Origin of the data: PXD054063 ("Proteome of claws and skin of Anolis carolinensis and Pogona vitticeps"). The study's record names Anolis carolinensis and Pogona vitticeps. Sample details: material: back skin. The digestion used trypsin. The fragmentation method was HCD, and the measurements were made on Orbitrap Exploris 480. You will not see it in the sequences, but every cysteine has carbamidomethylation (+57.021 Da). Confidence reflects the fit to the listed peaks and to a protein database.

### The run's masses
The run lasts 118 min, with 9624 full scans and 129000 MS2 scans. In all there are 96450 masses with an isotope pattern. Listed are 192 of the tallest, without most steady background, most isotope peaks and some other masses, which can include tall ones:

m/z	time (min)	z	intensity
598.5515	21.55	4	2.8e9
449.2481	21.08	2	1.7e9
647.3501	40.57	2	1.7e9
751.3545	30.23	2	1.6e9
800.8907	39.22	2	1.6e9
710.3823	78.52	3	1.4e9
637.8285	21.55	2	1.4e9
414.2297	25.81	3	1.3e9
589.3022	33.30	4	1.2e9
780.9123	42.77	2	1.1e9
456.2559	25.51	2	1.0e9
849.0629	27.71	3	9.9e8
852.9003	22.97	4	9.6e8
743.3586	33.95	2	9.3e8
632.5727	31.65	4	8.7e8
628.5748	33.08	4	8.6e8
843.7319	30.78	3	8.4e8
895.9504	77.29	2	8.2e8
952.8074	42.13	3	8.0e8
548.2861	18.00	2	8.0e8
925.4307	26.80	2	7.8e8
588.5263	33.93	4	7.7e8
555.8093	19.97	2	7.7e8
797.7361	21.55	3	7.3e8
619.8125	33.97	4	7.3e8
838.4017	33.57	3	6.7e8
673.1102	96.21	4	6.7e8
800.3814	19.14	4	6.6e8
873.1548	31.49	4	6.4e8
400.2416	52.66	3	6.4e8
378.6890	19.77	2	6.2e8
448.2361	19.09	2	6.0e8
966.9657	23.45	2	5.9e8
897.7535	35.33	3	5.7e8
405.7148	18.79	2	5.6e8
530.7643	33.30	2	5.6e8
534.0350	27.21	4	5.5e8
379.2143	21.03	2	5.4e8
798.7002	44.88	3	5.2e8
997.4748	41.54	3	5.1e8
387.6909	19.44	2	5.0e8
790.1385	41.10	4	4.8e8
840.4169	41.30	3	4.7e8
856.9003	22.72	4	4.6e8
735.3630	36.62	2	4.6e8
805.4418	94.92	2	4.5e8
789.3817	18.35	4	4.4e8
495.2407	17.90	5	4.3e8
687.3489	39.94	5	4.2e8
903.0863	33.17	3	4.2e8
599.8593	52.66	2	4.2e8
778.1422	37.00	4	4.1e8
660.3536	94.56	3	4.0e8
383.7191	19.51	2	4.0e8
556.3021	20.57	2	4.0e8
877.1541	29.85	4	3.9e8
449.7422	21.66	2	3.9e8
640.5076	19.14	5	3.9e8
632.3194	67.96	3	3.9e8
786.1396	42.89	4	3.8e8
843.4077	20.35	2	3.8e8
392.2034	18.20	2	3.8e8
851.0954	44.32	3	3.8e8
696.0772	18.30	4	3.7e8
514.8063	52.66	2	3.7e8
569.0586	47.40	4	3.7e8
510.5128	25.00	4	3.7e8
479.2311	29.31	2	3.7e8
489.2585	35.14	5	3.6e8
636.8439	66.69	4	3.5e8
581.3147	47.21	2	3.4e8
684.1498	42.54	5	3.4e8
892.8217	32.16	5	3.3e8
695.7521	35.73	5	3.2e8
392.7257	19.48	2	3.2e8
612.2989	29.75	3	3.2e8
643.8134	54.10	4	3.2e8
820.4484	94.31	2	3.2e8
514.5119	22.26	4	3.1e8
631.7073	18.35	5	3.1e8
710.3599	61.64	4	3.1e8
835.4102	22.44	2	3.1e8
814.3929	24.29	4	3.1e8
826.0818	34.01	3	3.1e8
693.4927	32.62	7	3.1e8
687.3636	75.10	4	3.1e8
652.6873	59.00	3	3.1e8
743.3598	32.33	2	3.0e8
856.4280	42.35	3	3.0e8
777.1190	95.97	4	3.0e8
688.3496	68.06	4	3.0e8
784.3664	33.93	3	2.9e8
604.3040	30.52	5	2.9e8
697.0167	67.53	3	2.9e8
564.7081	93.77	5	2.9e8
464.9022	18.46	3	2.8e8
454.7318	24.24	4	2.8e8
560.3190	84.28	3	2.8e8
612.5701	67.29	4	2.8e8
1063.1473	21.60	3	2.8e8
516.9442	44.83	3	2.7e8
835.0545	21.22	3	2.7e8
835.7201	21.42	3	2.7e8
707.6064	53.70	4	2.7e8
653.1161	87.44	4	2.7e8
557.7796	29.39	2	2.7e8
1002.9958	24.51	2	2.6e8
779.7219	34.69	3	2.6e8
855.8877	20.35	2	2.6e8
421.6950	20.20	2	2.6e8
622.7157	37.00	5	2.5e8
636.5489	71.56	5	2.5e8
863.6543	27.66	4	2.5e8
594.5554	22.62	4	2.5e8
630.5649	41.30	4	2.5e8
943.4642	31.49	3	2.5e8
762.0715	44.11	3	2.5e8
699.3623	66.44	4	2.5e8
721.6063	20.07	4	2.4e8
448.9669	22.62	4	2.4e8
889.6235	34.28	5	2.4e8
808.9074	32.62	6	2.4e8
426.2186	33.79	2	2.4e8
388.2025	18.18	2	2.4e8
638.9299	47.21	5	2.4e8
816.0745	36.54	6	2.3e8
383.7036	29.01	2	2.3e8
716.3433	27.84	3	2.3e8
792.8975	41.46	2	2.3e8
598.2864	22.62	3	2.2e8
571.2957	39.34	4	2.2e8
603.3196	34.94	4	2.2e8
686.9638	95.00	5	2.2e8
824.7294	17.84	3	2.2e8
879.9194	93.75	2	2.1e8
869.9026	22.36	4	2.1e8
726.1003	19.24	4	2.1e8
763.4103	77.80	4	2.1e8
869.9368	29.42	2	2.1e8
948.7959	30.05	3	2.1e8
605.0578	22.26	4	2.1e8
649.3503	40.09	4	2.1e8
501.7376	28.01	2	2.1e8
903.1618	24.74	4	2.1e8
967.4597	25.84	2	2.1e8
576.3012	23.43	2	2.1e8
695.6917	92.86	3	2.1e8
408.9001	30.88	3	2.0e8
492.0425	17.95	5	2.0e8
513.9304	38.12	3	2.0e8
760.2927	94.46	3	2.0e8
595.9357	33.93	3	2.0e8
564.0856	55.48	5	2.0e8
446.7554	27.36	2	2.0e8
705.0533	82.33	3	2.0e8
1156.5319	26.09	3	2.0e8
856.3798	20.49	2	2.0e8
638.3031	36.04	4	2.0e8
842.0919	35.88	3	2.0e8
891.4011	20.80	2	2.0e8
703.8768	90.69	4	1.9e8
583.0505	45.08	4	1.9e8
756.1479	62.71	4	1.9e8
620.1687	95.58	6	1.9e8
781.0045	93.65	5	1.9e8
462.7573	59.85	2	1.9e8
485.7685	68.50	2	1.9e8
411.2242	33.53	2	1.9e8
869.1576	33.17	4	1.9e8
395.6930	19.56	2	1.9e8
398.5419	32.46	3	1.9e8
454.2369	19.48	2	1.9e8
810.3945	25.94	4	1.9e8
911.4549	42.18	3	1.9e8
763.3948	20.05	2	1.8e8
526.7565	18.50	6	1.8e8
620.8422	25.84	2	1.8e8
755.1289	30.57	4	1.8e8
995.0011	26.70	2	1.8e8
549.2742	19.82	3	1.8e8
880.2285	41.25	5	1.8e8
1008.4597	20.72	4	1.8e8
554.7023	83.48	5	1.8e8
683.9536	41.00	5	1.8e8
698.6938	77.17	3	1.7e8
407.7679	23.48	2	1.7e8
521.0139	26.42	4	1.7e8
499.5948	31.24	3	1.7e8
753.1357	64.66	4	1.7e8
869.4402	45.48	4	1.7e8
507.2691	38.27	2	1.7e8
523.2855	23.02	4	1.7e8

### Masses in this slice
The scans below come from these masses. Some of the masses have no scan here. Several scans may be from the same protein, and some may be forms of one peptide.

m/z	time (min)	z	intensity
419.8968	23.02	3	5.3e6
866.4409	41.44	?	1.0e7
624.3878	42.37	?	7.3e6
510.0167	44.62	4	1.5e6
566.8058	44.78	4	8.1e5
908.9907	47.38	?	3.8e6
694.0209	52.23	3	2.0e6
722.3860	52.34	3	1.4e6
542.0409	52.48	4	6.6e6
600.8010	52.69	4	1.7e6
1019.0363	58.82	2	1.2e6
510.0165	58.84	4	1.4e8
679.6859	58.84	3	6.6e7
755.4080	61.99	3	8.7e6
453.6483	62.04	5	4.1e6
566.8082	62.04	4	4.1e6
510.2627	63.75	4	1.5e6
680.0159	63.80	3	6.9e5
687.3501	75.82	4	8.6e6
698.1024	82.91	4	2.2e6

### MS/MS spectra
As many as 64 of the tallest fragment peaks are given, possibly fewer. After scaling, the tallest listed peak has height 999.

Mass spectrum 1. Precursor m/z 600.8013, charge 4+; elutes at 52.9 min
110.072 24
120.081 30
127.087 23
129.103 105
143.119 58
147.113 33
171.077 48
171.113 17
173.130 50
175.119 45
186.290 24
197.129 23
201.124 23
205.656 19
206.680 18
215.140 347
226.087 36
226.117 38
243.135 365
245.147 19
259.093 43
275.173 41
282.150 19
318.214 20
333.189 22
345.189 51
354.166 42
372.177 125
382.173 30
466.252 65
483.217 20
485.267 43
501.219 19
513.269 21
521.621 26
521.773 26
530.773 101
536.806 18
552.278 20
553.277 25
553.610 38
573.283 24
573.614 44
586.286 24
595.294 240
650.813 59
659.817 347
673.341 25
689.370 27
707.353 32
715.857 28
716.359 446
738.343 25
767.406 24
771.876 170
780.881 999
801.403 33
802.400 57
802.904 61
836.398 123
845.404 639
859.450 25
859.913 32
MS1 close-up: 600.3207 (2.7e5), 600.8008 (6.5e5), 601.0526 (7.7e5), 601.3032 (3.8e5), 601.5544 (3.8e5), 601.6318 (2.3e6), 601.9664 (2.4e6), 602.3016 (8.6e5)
Top candidate: ELQARIEELEEEIEAERASR, 90%
Explained peaks: 780.881: y13++; 845.404: y14++; 716.359: y12++; 243.135: b2; 215.140: a2; 659.817: y11++; 595.294: y10++; 771.876: y13-H2O++; 372.177: internal IEE; 836.398: y14-H2O++; 530.773: y9++; 466.252: y8++; 650.813: y11-H2O++; 345.189: y6++; 175.119: y1; 259.093: internal EE; 354.166: b3-NH3; 707.353: y12-H2O++; 689.370: y6; 521.773: y9-H2O++; 586.286: y10-H2O++; 333.189: y3; 501.219: internal EELE; 245.147: y4++

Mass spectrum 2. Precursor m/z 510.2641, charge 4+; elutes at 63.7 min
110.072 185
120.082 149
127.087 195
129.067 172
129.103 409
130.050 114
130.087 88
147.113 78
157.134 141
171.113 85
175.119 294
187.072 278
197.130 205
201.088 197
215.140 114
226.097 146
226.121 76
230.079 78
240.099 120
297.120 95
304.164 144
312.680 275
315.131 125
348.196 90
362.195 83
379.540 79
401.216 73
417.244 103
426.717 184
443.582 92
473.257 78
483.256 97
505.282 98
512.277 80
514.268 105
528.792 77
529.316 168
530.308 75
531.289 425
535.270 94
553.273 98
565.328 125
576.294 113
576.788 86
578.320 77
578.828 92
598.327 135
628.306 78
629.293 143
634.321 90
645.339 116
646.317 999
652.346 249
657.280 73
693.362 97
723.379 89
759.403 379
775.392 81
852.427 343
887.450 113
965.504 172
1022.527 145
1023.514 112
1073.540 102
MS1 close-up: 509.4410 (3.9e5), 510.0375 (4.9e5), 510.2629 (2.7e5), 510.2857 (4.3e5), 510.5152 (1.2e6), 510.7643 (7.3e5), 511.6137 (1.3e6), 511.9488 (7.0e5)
Top candidate: KHADTVAELGEQIDNLQ(deam)R, 98%
Explained peaks: 646.317: y5; 531.289: y4; 759.403: y6; 852.427: b8; 175.119: y1; 187.072: internal AD; 652.346: b6; 201.088: internal AE; 110.072: H immonium; 426.717: b8++; 965.504: b9; 1022.527: b10; 304.164: y2; 629.293: y5-NH3; 315.131: internal GEQ; 576.294: b11++; 887.450: y7; 514.268: y4-NH3; 417.244: y3; 1073.540: y9; 553.273: b5; 483.256: b9++; 297.120: internal GEQ-H2O; 535.270: b5-H2O; 634.321: b6-H2O; 723.379: b7; 171.113: internal VA; 362.195: b7++; 628.306: y5-H2O; 230.079: internal DN

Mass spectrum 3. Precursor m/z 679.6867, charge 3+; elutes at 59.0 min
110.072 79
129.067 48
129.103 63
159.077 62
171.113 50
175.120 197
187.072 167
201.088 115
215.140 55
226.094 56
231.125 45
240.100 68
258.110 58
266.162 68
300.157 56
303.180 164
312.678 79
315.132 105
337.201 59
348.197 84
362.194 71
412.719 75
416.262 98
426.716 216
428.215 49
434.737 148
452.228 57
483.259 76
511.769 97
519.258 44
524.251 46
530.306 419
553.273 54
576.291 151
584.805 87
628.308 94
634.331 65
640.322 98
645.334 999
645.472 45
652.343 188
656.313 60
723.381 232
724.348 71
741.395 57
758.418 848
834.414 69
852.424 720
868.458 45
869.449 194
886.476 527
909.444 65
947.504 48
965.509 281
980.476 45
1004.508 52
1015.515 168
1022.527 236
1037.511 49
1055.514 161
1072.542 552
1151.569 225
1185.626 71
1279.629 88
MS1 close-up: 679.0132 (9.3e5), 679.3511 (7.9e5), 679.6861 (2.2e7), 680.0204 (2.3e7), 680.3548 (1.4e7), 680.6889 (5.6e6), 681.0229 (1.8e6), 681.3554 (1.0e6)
Against scan 2, the neutral mass is about 0.99 Da lighter. The peaks in common include that scan's b7++, b8, b8++, b9, b9++, b10, b11++ and y1. Shifted by that mass: that scan's y2 to 303.180, y3 to 416.262, y4 to 530.306, y5 to 645.334, y6 to 758.418.
Top candidate: KHADTVAELGEQIDNLQR, 99%
Explained peaks: 645.334: y5; 758.418: y6; 852.424: b8; 1072.542: y9; 886.476: y7; 530.306: y4; 965.509: b9; 1022.527: b10; 723.381: b7; 1151.569: b11; 426.716: b8++; 175.120: y1; 869.449: y7-NH3; 652.343: b6; 1015.515: y8; 187.072: internal AD; 303.180: y2; 1055.514: y9-NH3; 576.291: b11++; 434.737: y7-H2O++; 201.088: internal AE; 315.132: internal GEQ; 640.322: b12++; 416.262: y3; 511.769: b10++; 628.308: y5-NH3; 1279.629: b12; 584.805: y10-NH3++; 110.072: H immonium; 483.259: b9++; 1185.626: y10; 362.194: b7++; 834.414: b8-H2O; 240.100: internal EQ-H2O; 266.162: b2; 634.331: b6-H2O; 159.077: internal AD-CO; 337.201: b3; 258.110: internal EQ; 452.228: b4; 741.395: y6-NH3; 300.157: internal VAE; 553.273: b5; 171.113: internal VA; 428.215: internal LGEQ; 947.504: b9-H2O; 868.458: y7-H2O

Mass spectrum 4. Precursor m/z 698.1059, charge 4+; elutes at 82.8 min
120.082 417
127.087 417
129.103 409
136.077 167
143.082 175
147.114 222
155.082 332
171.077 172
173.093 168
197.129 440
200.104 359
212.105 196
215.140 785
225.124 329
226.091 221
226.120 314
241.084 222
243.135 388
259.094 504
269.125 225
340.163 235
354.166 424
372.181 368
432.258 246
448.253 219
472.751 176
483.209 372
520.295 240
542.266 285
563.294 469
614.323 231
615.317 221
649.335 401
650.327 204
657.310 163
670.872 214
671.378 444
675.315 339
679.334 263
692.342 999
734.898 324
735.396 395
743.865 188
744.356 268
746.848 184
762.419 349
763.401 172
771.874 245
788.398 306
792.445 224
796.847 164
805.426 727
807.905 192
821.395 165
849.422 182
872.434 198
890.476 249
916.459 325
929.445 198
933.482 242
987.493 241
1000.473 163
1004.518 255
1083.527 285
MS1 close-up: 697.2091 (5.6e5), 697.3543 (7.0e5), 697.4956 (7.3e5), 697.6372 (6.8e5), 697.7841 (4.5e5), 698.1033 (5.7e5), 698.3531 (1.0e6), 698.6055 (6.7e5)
Top candidate: ELEEISERLEEAGGATAAQIEMNK(carb)K, 20%; or ELEELSERLEEAGGATAAQLEMNK(carb)K, 20%
I/L variants: identical fragment masses.
Explained peaks, assuming the first: 692.342: y5; 215.140: a2; 805.426: y6; 259.094: internal EE; 563.294: y4; 354.166: b3-H2O; 129.103: y1-H2O; 243.135: b2; 483.209: b4-H2O; 372.181: b3; 200.104: internal AQ; 675.315: y5-NH3; 155.082: internal AT-H2O; 225.124: b2-H2O; 916.459: y7-NH3; 788.398: y6-NH3; 679.334: b11++; 1004.518: y8; 432.258: y3; 771.874: b14++; 933.482: y7; 987.493: y8-NH3; 147.114: y1; 241.084: internal EE-H2O; 615.317: y11-H2O++; 143.082: internal AA; 173.093: internal AT

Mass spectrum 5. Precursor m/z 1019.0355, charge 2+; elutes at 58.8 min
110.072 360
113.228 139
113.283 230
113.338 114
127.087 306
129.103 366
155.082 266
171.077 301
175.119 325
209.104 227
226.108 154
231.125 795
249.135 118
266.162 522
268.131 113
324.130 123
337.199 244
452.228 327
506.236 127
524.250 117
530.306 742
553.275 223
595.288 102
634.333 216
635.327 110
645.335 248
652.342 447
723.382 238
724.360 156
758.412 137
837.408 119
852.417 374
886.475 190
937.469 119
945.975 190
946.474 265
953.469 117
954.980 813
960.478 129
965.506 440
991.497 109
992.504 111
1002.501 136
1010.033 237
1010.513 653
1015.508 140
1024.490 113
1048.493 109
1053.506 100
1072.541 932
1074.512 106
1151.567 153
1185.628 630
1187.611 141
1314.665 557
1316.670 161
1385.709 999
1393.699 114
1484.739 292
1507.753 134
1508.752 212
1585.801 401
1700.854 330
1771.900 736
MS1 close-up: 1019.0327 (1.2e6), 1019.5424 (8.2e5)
Same neutral mass as scan 3, at another charge and at about the same time. Shared peaks include scan 3's y1, y4, y5, y6, y7, y8, y9 and y10.
Top candidate: KHADTVAELGEQIDNLQR, 90%
Explained peaks: 1385.709: y12; 1072.541: y9; 954.980: y17++; 530.306: y4; 1771.900: y16; 1010.513: precursor-NH3++; 1185.628: y10; 1314.665: y11; 266.162: b2; 652.342: b6; 965.506: b9; 852.417: b8; 110.072: H immonium; 1700.854: y15; 452.228: b4; 175.119: y1; 946.474: y17-NH3++; 645.335: y5; 337.199: b3; 723.382: b7; 209.104: internal HA; 553.275: b5; 634.333: b6-H2O; 1508.752: b14 iso1; 945.975: y17-H2O++; 886.475: y7; 1151.567: b11; 1015.508: y8; 758.412: y6; 1507.753: b14; 324.130: internal HAD; 249.135: b2-NH3

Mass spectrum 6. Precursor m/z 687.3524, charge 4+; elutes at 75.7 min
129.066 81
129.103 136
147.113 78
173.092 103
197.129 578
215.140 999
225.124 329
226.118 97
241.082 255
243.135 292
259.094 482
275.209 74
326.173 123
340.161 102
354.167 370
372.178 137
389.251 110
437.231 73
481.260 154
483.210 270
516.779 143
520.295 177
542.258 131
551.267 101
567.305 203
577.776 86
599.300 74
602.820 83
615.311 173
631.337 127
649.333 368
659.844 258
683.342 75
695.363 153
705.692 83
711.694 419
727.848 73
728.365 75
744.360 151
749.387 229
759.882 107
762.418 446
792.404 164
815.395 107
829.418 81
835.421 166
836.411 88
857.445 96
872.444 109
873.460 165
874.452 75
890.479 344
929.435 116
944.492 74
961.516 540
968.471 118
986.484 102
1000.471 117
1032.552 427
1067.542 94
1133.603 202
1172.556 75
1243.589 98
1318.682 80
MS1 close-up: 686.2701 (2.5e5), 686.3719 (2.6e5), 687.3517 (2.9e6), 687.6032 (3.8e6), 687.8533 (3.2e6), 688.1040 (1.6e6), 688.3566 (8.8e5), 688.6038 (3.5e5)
Top candidate: ELEEISERLEEAGGATAAQIEMNKK, 45%; or ELEELSERLEEAGGATAAQLEMNKK, 45%
I/L variants: identical fragment masses.
Explained peaks, assuming the first: 215.140: a2; 961.516: y8; 259.094: internal EE; 762.418: y6; 1032.552: y9; 711.694: y20+++; 354.167: b3-H2O; 649.333: y5; 890.479: y7; 225.124: b2-H2O; 243.135: b2; 483.210: b4-H2O; 659.844: y13++; 241.082: internal EE-H2O; 749.387: y21+++; 567.305: y10++; 1133.603: y10; 520.295: y4; 835.421: y23+++; 873.460: y7-NH3; 792.404: y22+++; 481.260: y8++; 695.363: y14++; 516.779: y9++; 372.178: b3; 129.103: y1-H2O; 631.337: y12++; 968.471: b8-H2O; 389.251: y3; 872.444: y17-NH3++; 815.395: y16-H2O++; 759.882: y15++; 173.092: internal AT; 986.484: b8; 602.820: y11++; 129.066: internal AG; 1318.682: y13; 147.113: y1; 275.209: y2; 944.492: y8-NH3; 437.231: y7-NH3++

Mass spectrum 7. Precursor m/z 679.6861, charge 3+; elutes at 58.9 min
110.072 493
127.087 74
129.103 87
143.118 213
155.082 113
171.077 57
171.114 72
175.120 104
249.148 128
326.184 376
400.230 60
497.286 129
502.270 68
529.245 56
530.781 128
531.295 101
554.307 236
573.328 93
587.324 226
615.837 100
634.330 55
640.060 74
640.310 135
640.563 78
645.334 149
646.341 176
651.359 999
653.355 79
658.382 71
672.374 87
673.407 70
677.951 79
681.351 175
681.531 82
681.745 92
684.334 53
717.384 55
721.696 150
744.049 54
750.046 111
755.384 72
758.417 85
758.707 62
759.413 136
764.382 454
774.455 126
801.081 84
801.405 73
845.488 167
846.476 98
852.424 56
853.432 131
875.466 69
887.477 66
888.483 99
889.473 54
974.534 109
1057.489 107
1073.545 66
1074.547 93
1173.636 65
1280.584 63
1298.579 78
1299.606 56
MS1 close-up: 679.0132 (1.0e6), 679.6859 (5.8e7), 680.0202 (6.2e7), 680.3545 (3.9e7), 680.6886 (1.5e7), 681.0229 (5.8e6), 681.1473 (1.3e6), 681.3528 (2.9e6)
Same precursor as scan 3 and at about the same time. The peaks in common include scan 3's b8, y1, y5 and y6.
Top candidate: KHADTVAELGEQIDNLQR, 60%
Explained peaks: 110.072: H immonium; 645.334: y5; 175.120: y1; 758.417: y6; 852.424: b8; 634.330: b6-H2O
Probably co-isolated: GLPGLKGHNGLQGLPGIAGHHGEQGPSGIPGPAGPR/5 at m/z 678.37, with 171.114: b2; 400.230: y4; 497.286: y5; 554.307: y6; 651.359: y7

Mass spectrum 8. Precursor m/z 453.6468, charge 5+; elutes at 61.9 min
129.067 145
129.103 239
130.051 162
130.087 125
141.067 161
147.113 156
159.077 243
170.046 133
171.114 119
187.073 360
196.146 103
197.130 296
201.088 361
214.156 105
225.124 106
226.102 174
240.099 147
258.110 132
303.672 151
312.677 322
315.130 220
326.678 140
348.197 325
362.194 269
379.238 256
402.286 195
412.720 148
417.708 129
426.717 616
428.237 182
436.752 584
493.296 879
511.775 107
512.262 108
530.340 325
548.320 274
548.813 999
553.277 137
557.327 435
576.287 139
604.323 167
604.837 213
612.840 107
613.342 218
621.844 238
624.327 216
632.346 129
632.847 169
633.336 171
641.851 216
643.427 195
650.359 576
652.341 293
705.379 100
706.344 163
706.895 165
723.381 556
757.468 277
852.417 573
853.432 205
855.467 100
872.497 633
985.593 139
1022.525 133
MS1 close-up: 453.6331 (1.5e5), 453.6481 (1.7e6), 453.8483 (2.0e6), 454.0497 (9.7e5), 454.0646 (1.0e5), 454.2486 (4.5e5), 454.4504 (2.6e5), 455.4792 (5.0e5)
Against scan 5, this peptide measures about 227.14 Da heavier. The peaks in common include that scan's b5, b6, b7 and b8.
Top candidate: KHADTVAELGEQIDNLQRVK, 99%
Explained peaks: 548.813: y9-NH3++; 493.296: y8++; 872.497: y7; 426.717: b8++; 436.752: y7++; 650.359: y11++; 852.417: b8; 723.381: b7; 557.327: y9++; 201.088: internal AE; 187.073: internal AD; 530.340: y4; 652.341: b6; 757.468: y6; 548.320: y9-H2O++; 362.194: b7++; 379.238: y6++; 159.077: internal AD-CO; 129.103: y1-H2O; 621.844: y10++; 315.130: internal GEQ; 613.342: y10-NH3++; 641.851: y11-NH3++; 402.286: y3; 643.427: y5; 428.237: y7-NH3++; 706.895: y12++; 706.344: b7-NH3; 147.113: y1; 240.099: internal EQ-H2O; 326.678: b6++; 985.593: y8; 576.287: b11++; 553.277: b5; 1022.525: b10; 258.110: internal EQ; 417.708: b8-H2O++; 130.087: y1-NH3; 171.114: internal VA; 511.775: b10++; 612.840: y10-H2O++; 705.379: b7-H2O; 855.467: y7-NH3

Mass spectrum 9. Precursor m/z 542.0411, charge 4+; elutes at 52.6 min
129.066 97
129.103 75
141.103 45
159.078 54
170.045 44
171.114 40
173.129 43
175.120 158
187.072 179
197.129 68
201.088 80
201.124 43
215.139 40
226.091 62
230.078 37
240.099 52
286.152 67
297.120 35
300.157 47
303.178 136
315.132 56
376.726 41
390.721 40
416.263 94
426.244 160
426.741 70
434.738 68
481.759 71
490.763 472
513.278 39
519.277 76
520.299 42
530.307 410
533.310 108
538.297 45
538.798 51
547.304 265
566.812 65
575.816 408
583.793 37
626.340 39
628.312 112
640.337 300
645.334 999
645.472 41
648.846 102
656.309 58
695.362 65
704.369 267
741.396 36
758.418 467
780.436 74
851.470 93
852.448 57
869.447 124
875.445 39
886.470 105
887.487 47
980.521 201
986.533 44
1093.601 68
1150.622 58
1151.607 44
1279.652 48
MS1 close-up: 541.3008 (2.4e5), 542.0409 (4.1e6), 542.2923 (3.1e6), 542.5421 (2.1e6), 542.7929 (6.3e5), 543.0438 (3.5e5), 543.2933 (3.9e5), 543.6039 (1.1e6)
Against scan 5, the neutral mass is about 128.08 Da heavier. Shared peaks include that scan's y1, y4, y5, y6 and y7. Shifted by that mass: that scan's b6 to 780.436 (b7 here), b7 to 851.470 (b8 here), b9 to 1093.601 (b10 here), b11 to 1279.652 (b12 here).
Top candidate: KKHADTVAELGEQIDNLQR, 99%
Explained peaks: 645.334: y5; 490.763: b9++; 758.418: y6; 530.307: y4; 575.816: b11++; 640.337: b12++; 704.369: b13++; 547.304: b10++; 980.521: b9; 187.072: internal AD; 426.244: b8++; 175.120: y1; 303.178: y2; 869.447: y7-NH3; 628.312: y5-NH3; 886.470: y7; 416.263: y3; 851.470: b8; 201.088: internal AE; 129.103: b2++; 780.436: b7; 481.759: b9-H2O++; 1093.601: b10; 434.738: y7-H2O++; 286.152: y2-NH3; 695.362: b13-H2O++; 566.812: b11-H2O++; 1150.622: b11; 315.132: internal GEQ; 159.078: internal AD-CO; 538.798: b10-NH3++; 1279.652: b12; 300.157: internal VAE; 538.297: b10-H2O++; 201.124: internal TV; 173.129: internal TV-CO; 171.114: internal VA; 390.721: b7++; 875.445: b16++; 513.278: y4-NH3; 230.078: internal DN; 741.396: y6-NH3; 297.120: internal GEQ-H2O

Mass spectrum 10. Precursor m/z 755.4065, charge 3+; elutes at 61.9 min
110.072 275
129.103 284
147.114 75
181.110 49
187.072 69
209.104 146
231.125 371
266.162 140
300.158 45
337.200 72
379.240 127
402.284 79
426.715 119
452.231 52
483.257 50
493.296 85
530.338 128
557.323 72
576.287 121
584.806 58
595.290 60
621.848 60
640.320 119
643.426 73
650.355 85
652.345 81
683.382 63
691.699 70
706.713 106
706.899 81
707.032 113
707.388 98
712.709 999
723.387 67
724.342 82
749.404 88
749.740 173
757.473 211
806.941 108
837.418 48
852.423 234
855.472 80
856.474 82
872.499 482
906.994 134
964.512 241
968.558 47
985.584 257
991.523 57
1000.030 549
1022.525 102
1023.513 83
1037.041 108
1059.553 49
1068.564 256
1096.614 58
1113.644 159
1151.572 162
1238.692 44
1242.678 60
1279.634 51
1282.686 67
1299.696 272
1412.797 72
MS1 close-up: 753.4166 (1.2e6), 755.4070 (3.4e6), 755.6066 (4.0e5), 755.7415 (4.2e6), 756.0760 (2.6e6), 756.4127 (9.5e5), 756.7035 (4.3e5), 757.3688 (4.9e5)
The same neutral mass as scan 8, at another charge and at about the same time. Recurring here: that scan's y6++, y7, y8, y8++, y9++, y10++, y11++ and y12++.
Top candidate: KHADTVAELGEQIDNLQRVK, 99%
Explained peaks: 712.709: y19+++; 1000.030: y18++; 872.499: y7; 129.103: y1-H2O; 110.072: H immonium; 1299.696: y11; 985.584: y8; 1068.564: y19++; 964.512: y17++; 852.423: b8; 757.473: y6; 749.740: precursor-NH3+++; 1151.572: b11; 1113.644: y9; 209.104: internal HA; 266.162: b2; 906.994: y16++; 530.338: y4; 379.240: y6++; 576.287: b11++; 640.320: b12++; 426.715: b8++; 806.941: y14++; 1022.525: b10; 749.404: precursor-H2O+++; 650.355: y11++; 493.296: y8++; 856.474: y15++; 706.899: y12++; 652.345: b6; 855.472: y7-NH3; 402.284: y3; 147.114: y1; 643.426: y5; 557.323: y9++; 337.200: b3; 1412.797: y12; 187.072: internal AD; 723.387: b7; 1282.686: y11-NH3; 1242.678: y10; 621.848: y10++; 1096.614: y9-NH3; 991.523: y18-NH3++; 452.231: b4; 1279.634: b12; 483.257: b9++; 1059.553: b19++; 181.110: internal HA-CO; 968.558: y8-NH3; 300.158: internal VAE

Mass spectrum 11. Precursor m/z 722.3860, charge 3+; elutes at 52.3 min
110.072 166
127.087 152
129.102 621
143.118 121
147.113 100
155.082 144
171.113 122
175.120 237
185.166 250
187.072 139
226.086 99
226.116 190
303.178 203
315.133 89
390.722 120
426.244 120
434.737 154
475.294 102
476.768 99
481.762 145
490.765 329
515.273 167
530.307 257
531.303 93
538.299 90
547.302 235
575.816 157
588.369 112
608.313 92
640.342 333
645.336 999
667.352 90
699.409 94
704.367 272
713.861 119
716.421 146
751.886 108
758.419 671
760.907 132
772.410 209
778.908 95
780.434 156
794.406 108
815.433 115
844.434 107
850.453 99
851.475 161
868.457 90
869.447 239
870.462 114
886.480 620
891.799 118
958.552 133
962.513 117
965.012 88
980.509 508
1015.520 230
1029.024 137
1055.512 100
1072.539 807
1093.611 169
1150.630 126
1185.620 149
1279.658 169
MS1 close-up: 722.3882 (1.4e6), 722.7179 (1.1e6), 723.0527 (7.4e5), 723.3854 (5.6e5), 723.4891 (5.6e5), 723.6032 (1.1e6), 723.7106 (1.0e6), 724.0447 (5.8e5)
Same neutral mass as scan 9, at another charge and at about the same time. Shared peaks include that scan's b12++, b13++, y1, y2, y4, y5, y6 and y7.
Top candidate: KKHADTVAELGEQIDNLQR, 99%
Explained peaks: 645.336: y5; 1072.539: y9; 758.419: y6; 129.102: b2++; 886.480: y7; 980.509: b9; 640.342: b12++; 490.765: b9++; 704.367: b13++; 530.307: y4; 869.447: y7-NH3; 175.120: y1; 547.302: b10++; 1015.520: y8; 303.178: y2; 1279.658: b12; 1093.611: b10; 110.072: H immonium; 851.475: b8; 575.816: b11++; 780.434: b7; 434.737: y7-H2O++; 1185.620: y10; 481.762: b9-H2O++; 187.072: internal AD; 760.907: b14++; 1150.630: b11; 171.113: internal VA; 143.118: internal VA-CO; 426.244: b8++; 390.722: b7++; 962.513: b9-H2O; 1055.512: y9-NH3; 868.457: y7-H2O; 538.299: b10-H2O++; 315.133: internal GEQ

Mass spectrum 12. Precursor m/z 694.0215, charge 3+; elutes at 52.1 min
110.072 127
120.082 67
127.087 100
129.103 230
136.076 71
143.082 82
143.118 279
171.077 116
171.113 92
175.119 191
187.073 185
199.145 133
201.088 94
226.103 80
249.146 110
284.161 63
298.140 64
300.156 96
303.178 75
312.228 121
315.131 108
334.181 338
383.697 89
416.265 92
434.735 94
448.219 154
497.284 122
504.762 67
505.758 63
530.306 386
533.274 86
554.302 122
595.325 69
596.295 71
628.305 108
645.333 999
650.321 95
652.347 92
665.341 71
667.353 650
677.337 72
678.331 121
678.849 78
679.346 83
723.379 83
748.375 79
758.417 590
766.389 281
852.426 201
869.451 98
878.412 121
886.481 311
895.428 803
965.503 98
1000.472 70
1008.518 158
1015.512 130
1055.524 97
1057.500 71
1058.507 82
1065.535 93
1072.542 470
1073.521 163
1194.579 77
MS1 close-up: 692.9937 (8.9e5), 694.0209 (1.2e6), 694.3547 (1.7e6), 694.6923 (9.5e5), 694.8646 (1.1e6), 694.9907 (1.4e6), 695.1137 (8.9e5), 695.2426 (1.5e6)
Compared with scan 5, the neutral mass is about 42.99 Da heavier. The peaks in common include that scan's y1, y4, y5, y6, y7, y8 and y9. Shifted by that mass: scan 5's b11 to 1194.579.
Top candidate: K(carb)HADTVAELGEQIDNLQR, 60%; or (carb)-KHADTVAELGEQIDNLQR, 20%
These differ only in where the modification sits.
Explained peaks, assuming the first: 645.333: y5; 895.428: b8; 758.417: y6; 1072.542: y9; 530.306: y4; 886.481: y7; 766.389: b7; 143.118: internal VA-CO; 175.119: y1; 187.073: internal AD; 1008.518: b9; 448.219: b8++; 1015.512: y8; 110.072: H immonium; 878.412: b8-NH3; 628.305: y5-NH3; 315.131: internal GEQ; 869.451: y7-NH3; 1055.524: y9-NH3; 300.156: internal VAE; 434.735: y7-H2O++; 201.088: internal AE; 1065.535: b10; 171.113: internal VA; 416.265: y3; 383.697: b7++; 533.274: b10++; 748.375: b7-H2O; 1194.579: b11; 303.178: y2; 677.337: b6-H2O; 504.762: b9++

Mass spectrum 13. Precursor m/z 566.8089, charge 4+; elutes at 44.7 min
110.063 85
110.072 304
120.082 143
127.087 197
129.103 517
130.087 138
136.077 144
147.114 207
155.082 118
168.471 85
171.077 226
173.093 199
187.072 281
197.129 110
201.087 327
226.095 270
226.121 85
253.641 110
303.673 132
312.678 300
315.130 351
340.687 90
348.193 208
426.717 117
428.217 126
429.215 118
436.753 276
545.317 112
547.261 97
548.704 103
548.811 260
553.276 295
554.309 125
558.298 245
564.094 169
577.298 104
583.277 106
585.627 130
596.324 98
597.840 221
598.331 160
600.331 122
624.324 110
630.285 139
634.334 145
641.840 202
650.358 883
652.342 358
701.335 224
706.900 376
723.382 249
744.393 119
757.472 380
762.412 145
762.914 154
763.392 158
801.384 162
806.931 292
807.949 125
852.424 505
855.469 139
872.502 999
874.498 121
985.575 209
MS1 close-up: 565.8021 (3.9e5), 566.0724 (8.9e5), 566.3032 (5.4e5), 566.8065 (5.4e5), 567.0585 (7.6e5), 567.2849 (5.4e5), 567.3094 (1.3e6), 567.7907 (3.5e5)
The same neutral mass as scan 10, at another charge, but 17 min earlier. The peaks in common include that scan's b8, b8++, y1, y6, y7, y8, y11++ and y12++.
Top candidate: KHADTVAELGEQIDNLQRVK, 90%
Explained peaks: 872.502: y7; 650.358: y11++; 129.103: y1-H2O; 852.424: b8; 757.472: y6; 706.900: y12++; 652.342: b6; 315.130: internal GEQ; 201.087: internal AE; 110.072: H immonium; 553.276: b5; 187.072: internal AD; 436.753: y7++; 548.811: y9-NH3++; 723.382: b7; 985.575: y8; 147.114: y1; 641.840: y11-NH3++; 173.093: internal AE-CO; 762.914: y13-NH3++; 634.334: b6-H2O; 762.412: y13-H2O++; 855.469: y7-NH3; 130.087: y1-NH3; 428.217: internal LGEQ; 426.717: b8++

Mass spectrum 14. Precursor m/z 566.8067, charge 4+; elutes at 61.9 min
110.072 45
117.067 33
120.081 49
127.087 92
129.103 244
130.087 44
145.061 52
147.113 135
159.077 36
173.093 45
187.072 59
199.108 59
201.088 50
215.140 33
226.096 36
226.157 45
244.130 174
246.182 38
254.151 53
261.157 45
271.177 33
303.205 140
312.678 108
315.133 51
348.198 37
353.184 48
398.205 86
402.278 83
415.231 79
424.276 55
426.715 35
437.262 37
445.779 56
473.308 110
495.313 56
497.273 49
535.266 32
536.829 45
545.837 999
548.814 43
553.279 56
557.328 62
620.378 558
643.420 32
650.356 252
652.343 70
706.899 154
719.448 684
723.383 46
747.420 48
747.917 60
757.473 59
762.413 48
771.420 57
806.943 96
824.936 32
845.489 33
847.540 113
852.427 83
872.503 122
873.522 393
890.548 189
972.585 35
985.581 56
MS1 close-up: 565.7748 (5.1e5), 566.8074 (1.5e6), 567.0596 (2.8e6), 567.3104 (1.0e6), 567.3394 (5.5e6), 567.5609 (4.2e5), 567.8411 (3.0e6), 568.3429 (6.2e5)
The same neutral mass as scan 10, in a different charge state and at about the same time. The peaks in common include scan 10's y5, y6, y7, y8, y9++, y11++, y12++ and y14++.
Top candidate: KHADTVAELGEQIDNLQRVK, 99%
Explained peaks: 650.356: y11++; 129.103: y1-H2O; 706.899: y12++; 147.113: y1; 872.503: y7; 806.943: y14++; 852.427: b8; 402.278: y3; 652.343: b6; 557.328: y9++; 757.473: y6; 771.420: y13++; 553.279: b5; 985.581: y8; 315.133: internal GEQ; 762.413: y13-H2O++; 353.184: b7-H2O++; 723.383: b7; 110.072: H immonium; 130.087: y1-NH3; 548.814: y9-NH3++; 246.182: y2; 426.715: b8++; 535.266: b5-H2O; 643.420: y5

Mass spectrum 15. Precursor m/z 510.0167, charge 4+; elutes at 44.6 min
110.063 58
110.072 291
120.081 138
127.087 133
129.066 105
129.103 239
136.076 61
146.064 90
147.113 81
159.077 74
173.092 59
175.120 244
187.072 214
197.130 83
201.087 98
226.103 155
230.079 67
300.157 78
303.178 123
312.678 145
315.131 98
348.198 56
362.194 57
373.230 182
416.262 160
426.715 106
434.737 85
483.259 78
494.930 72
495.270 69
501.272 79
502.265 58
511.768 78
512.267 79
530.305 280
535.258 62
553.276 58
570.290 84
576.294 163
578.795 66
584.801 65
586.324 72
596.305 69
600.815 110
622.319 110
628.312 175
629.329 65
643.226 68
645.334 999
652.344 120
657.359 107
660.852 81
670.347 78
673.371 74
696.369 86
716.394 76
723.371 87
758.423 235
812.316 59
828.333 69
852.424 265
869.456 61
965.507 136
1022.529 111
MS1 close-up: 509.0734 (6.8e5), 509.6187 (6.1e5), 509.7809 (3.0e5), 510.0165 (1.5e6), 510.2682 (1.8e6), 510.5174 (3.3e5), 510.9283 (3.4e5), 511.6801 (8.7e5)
The same neutral mass as scan 3, in a different charge state, but 14 min earlier. Recurring here: scan 3's b10++, b11++, y1, y2, y3, y4, y5 and y6.
Top candidate: KHADTVAELGEQIDNLQR, 99%
Explained peaks: 645.334: y5; 110.072: H immonium; 530.305: y4; 852.424: b8; 175.120: y1; 758.423: y6; 187.072: internal AD; 628.312: y5-NH3; 576.294: b11++; 416.262: y3; 965.507: b9; 303.178: y2; 652.344: b6; 1022.529: b10; 426.715: b8++; 201.087: internal AE; 315.131: internal GEQ; 434.737: y7-H2O++; 512.267: b10++ iso1; 511.768: b10++; 300.157: internal VAE; 483.259: b9++; 159.077: internal AD-CO; 230.079: internal DN; 584.801: y10-NH3++; 535.258: b5-H2O; 869.456: y7-NH3; 173.092: internal AE-CO; 553.276: b5; 362.194: b7++

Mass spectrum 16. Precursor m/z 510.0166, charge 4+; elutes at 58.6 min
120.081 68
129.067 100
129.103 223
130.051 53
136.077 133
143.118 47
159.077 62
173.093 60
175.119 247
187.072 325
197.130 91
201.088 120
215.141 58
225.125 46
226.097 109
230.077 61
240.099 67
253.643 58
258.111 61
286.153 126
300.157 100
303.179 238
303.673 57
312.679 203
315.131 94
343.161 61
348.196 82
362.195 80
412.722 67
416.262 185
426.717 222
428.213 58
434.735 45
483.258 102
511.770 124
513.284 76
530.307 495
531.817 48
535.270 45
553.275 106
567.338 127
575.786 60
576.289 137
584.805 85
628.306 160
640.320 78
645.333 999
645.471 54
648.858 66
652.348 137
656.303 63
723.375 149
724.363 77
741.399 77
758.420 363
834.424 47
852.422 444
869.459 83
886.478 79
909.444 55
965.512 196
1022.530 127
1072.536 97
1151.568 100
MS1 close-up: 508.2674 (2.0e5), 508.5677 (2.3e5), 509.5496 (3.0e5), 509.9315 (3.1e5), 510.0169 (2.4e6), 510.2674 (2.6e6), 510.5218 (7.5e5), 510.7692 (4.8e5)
The same precursor as scan 15, but 14 min later. Shared peaks include scan 15's b10++, b11++, y1, y2, y3, y4, y5 and y6.
Top candidate: KHADTVAELGEQIDNLQR, 99%
Explained peaks: 645.333: y5; 530.307: y4; 852.422: b8; 758.420: y6; 187.072: internal AD; 175.119: y1; 303.179: y2; 426.717: b8++; 965.512: b9; 416.262: y3; 628.306: y5-NH3; 723.375: b7; 576.289: b11++; 652.348: b6; 1022.530: b10; 286.153: y2-NH3; 511.770: b10++; 201.088: internal AE; 553.275: b5; 483.258: b9++; 300.157: internal VAE; 1151.568: b11; 1072.536: y9; 315.131: internal GEQ; 584.805: y10-NH3++; 869.459: y7-NH3; 362.195: b7++; 886.478: y7; 640.320: b12++; 741.399: y6-NH3; 513.284: y4-NH3; 240.099: internal EQ-H2O; 159.077: internal AD-CO; 230.077: internal DN; 343.161: internal IDN; 258.111: internal EQ; 173.093: internal AE-CO; 428.213: internal LGEQ; 834.424: b8-H2O; 434.735: y7-H2O++; 535.270: b5-H2O

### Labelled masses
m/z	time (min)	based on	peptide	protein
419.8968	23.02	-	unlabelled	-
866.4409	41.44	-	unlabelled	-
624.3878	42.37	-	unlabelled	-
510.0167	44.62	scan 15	KHADTVAELGEQIDNLQR	Myosin-4-like (A0ABM5FMB9)
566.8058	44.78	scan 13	KHADTVAELGEQIDNLQRVK	Myosin-4-like (A0ABM5FMB9)
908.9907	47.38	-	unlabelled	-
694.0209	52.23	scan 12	K(carb)HADTVAELGEQIDNLQR (uncertain)	Myosin-4-like (A0ABM5FMB9), if the peptide is right
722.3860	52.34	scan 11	KKHADTVAELGEQIDNLQR	Myosin-4-like (A0ABM5FMB9)
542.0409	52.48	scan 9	KKHADTVAELGEQIDNLQR	Myosin-4-like (A0ABM5FMB9)
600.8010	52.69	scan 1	ELQARIEELEEEIEAERASR	Myosin-4-like (A0ABM5FMB9)
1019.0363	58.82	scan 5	KHADTVAELGEQIDNLQR	Myosin-4-like (A0ABM5FMB9)
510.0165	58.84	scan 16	KHADTVAELGEQIDNLQR	Myosin-4-like (A0ABM5FMB9)
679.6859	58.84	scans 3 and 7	KHADTVAELGEQIDNLQR	Myosin-4-like (A0ABM5FMB9)
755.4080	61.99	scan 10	KHADTVAELGEQIDNLQRVK	Myosin-4-like (A0ABM5FMB9)
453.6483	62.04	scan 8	KHADTVAELGEQIDNLQRVK	Myosin-4-like (A0ABM5FMB9)
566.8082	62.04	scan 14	KHADTVAELGEQIDNLQRVK	Myosin-4-like (A0ABM5FMB9)
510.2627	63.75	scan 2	KHADTVAELGEQIDNLQ(deam)R	Myosin-4-like (A0ABM5FMB9)
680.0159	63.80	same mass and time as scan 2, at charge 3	KHADTVAELGEQIDNLQ(deam)R	Myosin-4-like (A0ABM5FMB9)
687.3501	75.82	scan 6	ELEEISERLEEAGGATAAQIEMNKK (I or L uncertain)	Myosin-4-like (A0ABM5FMB9)
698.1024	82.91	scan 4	ELEEISERLEEAGGATAAQIEMNK(carb)K (only a guess)	Myosin-4-like (A0ABM5FMB9), if the peptide is right

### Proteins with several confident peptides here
- Scans 1, 2, 3, 5, 6, 8, 9, 10, 11, 13, 14, 15 and 16: 5 peptides of Myosin-4-like (LOC110075058, A0ABM5FMB9). These scans cover residues 1111-1130, 1143-1167 and 1195-1215 of its 1936 residues. Scans 4, 7 and 12 may belong here too.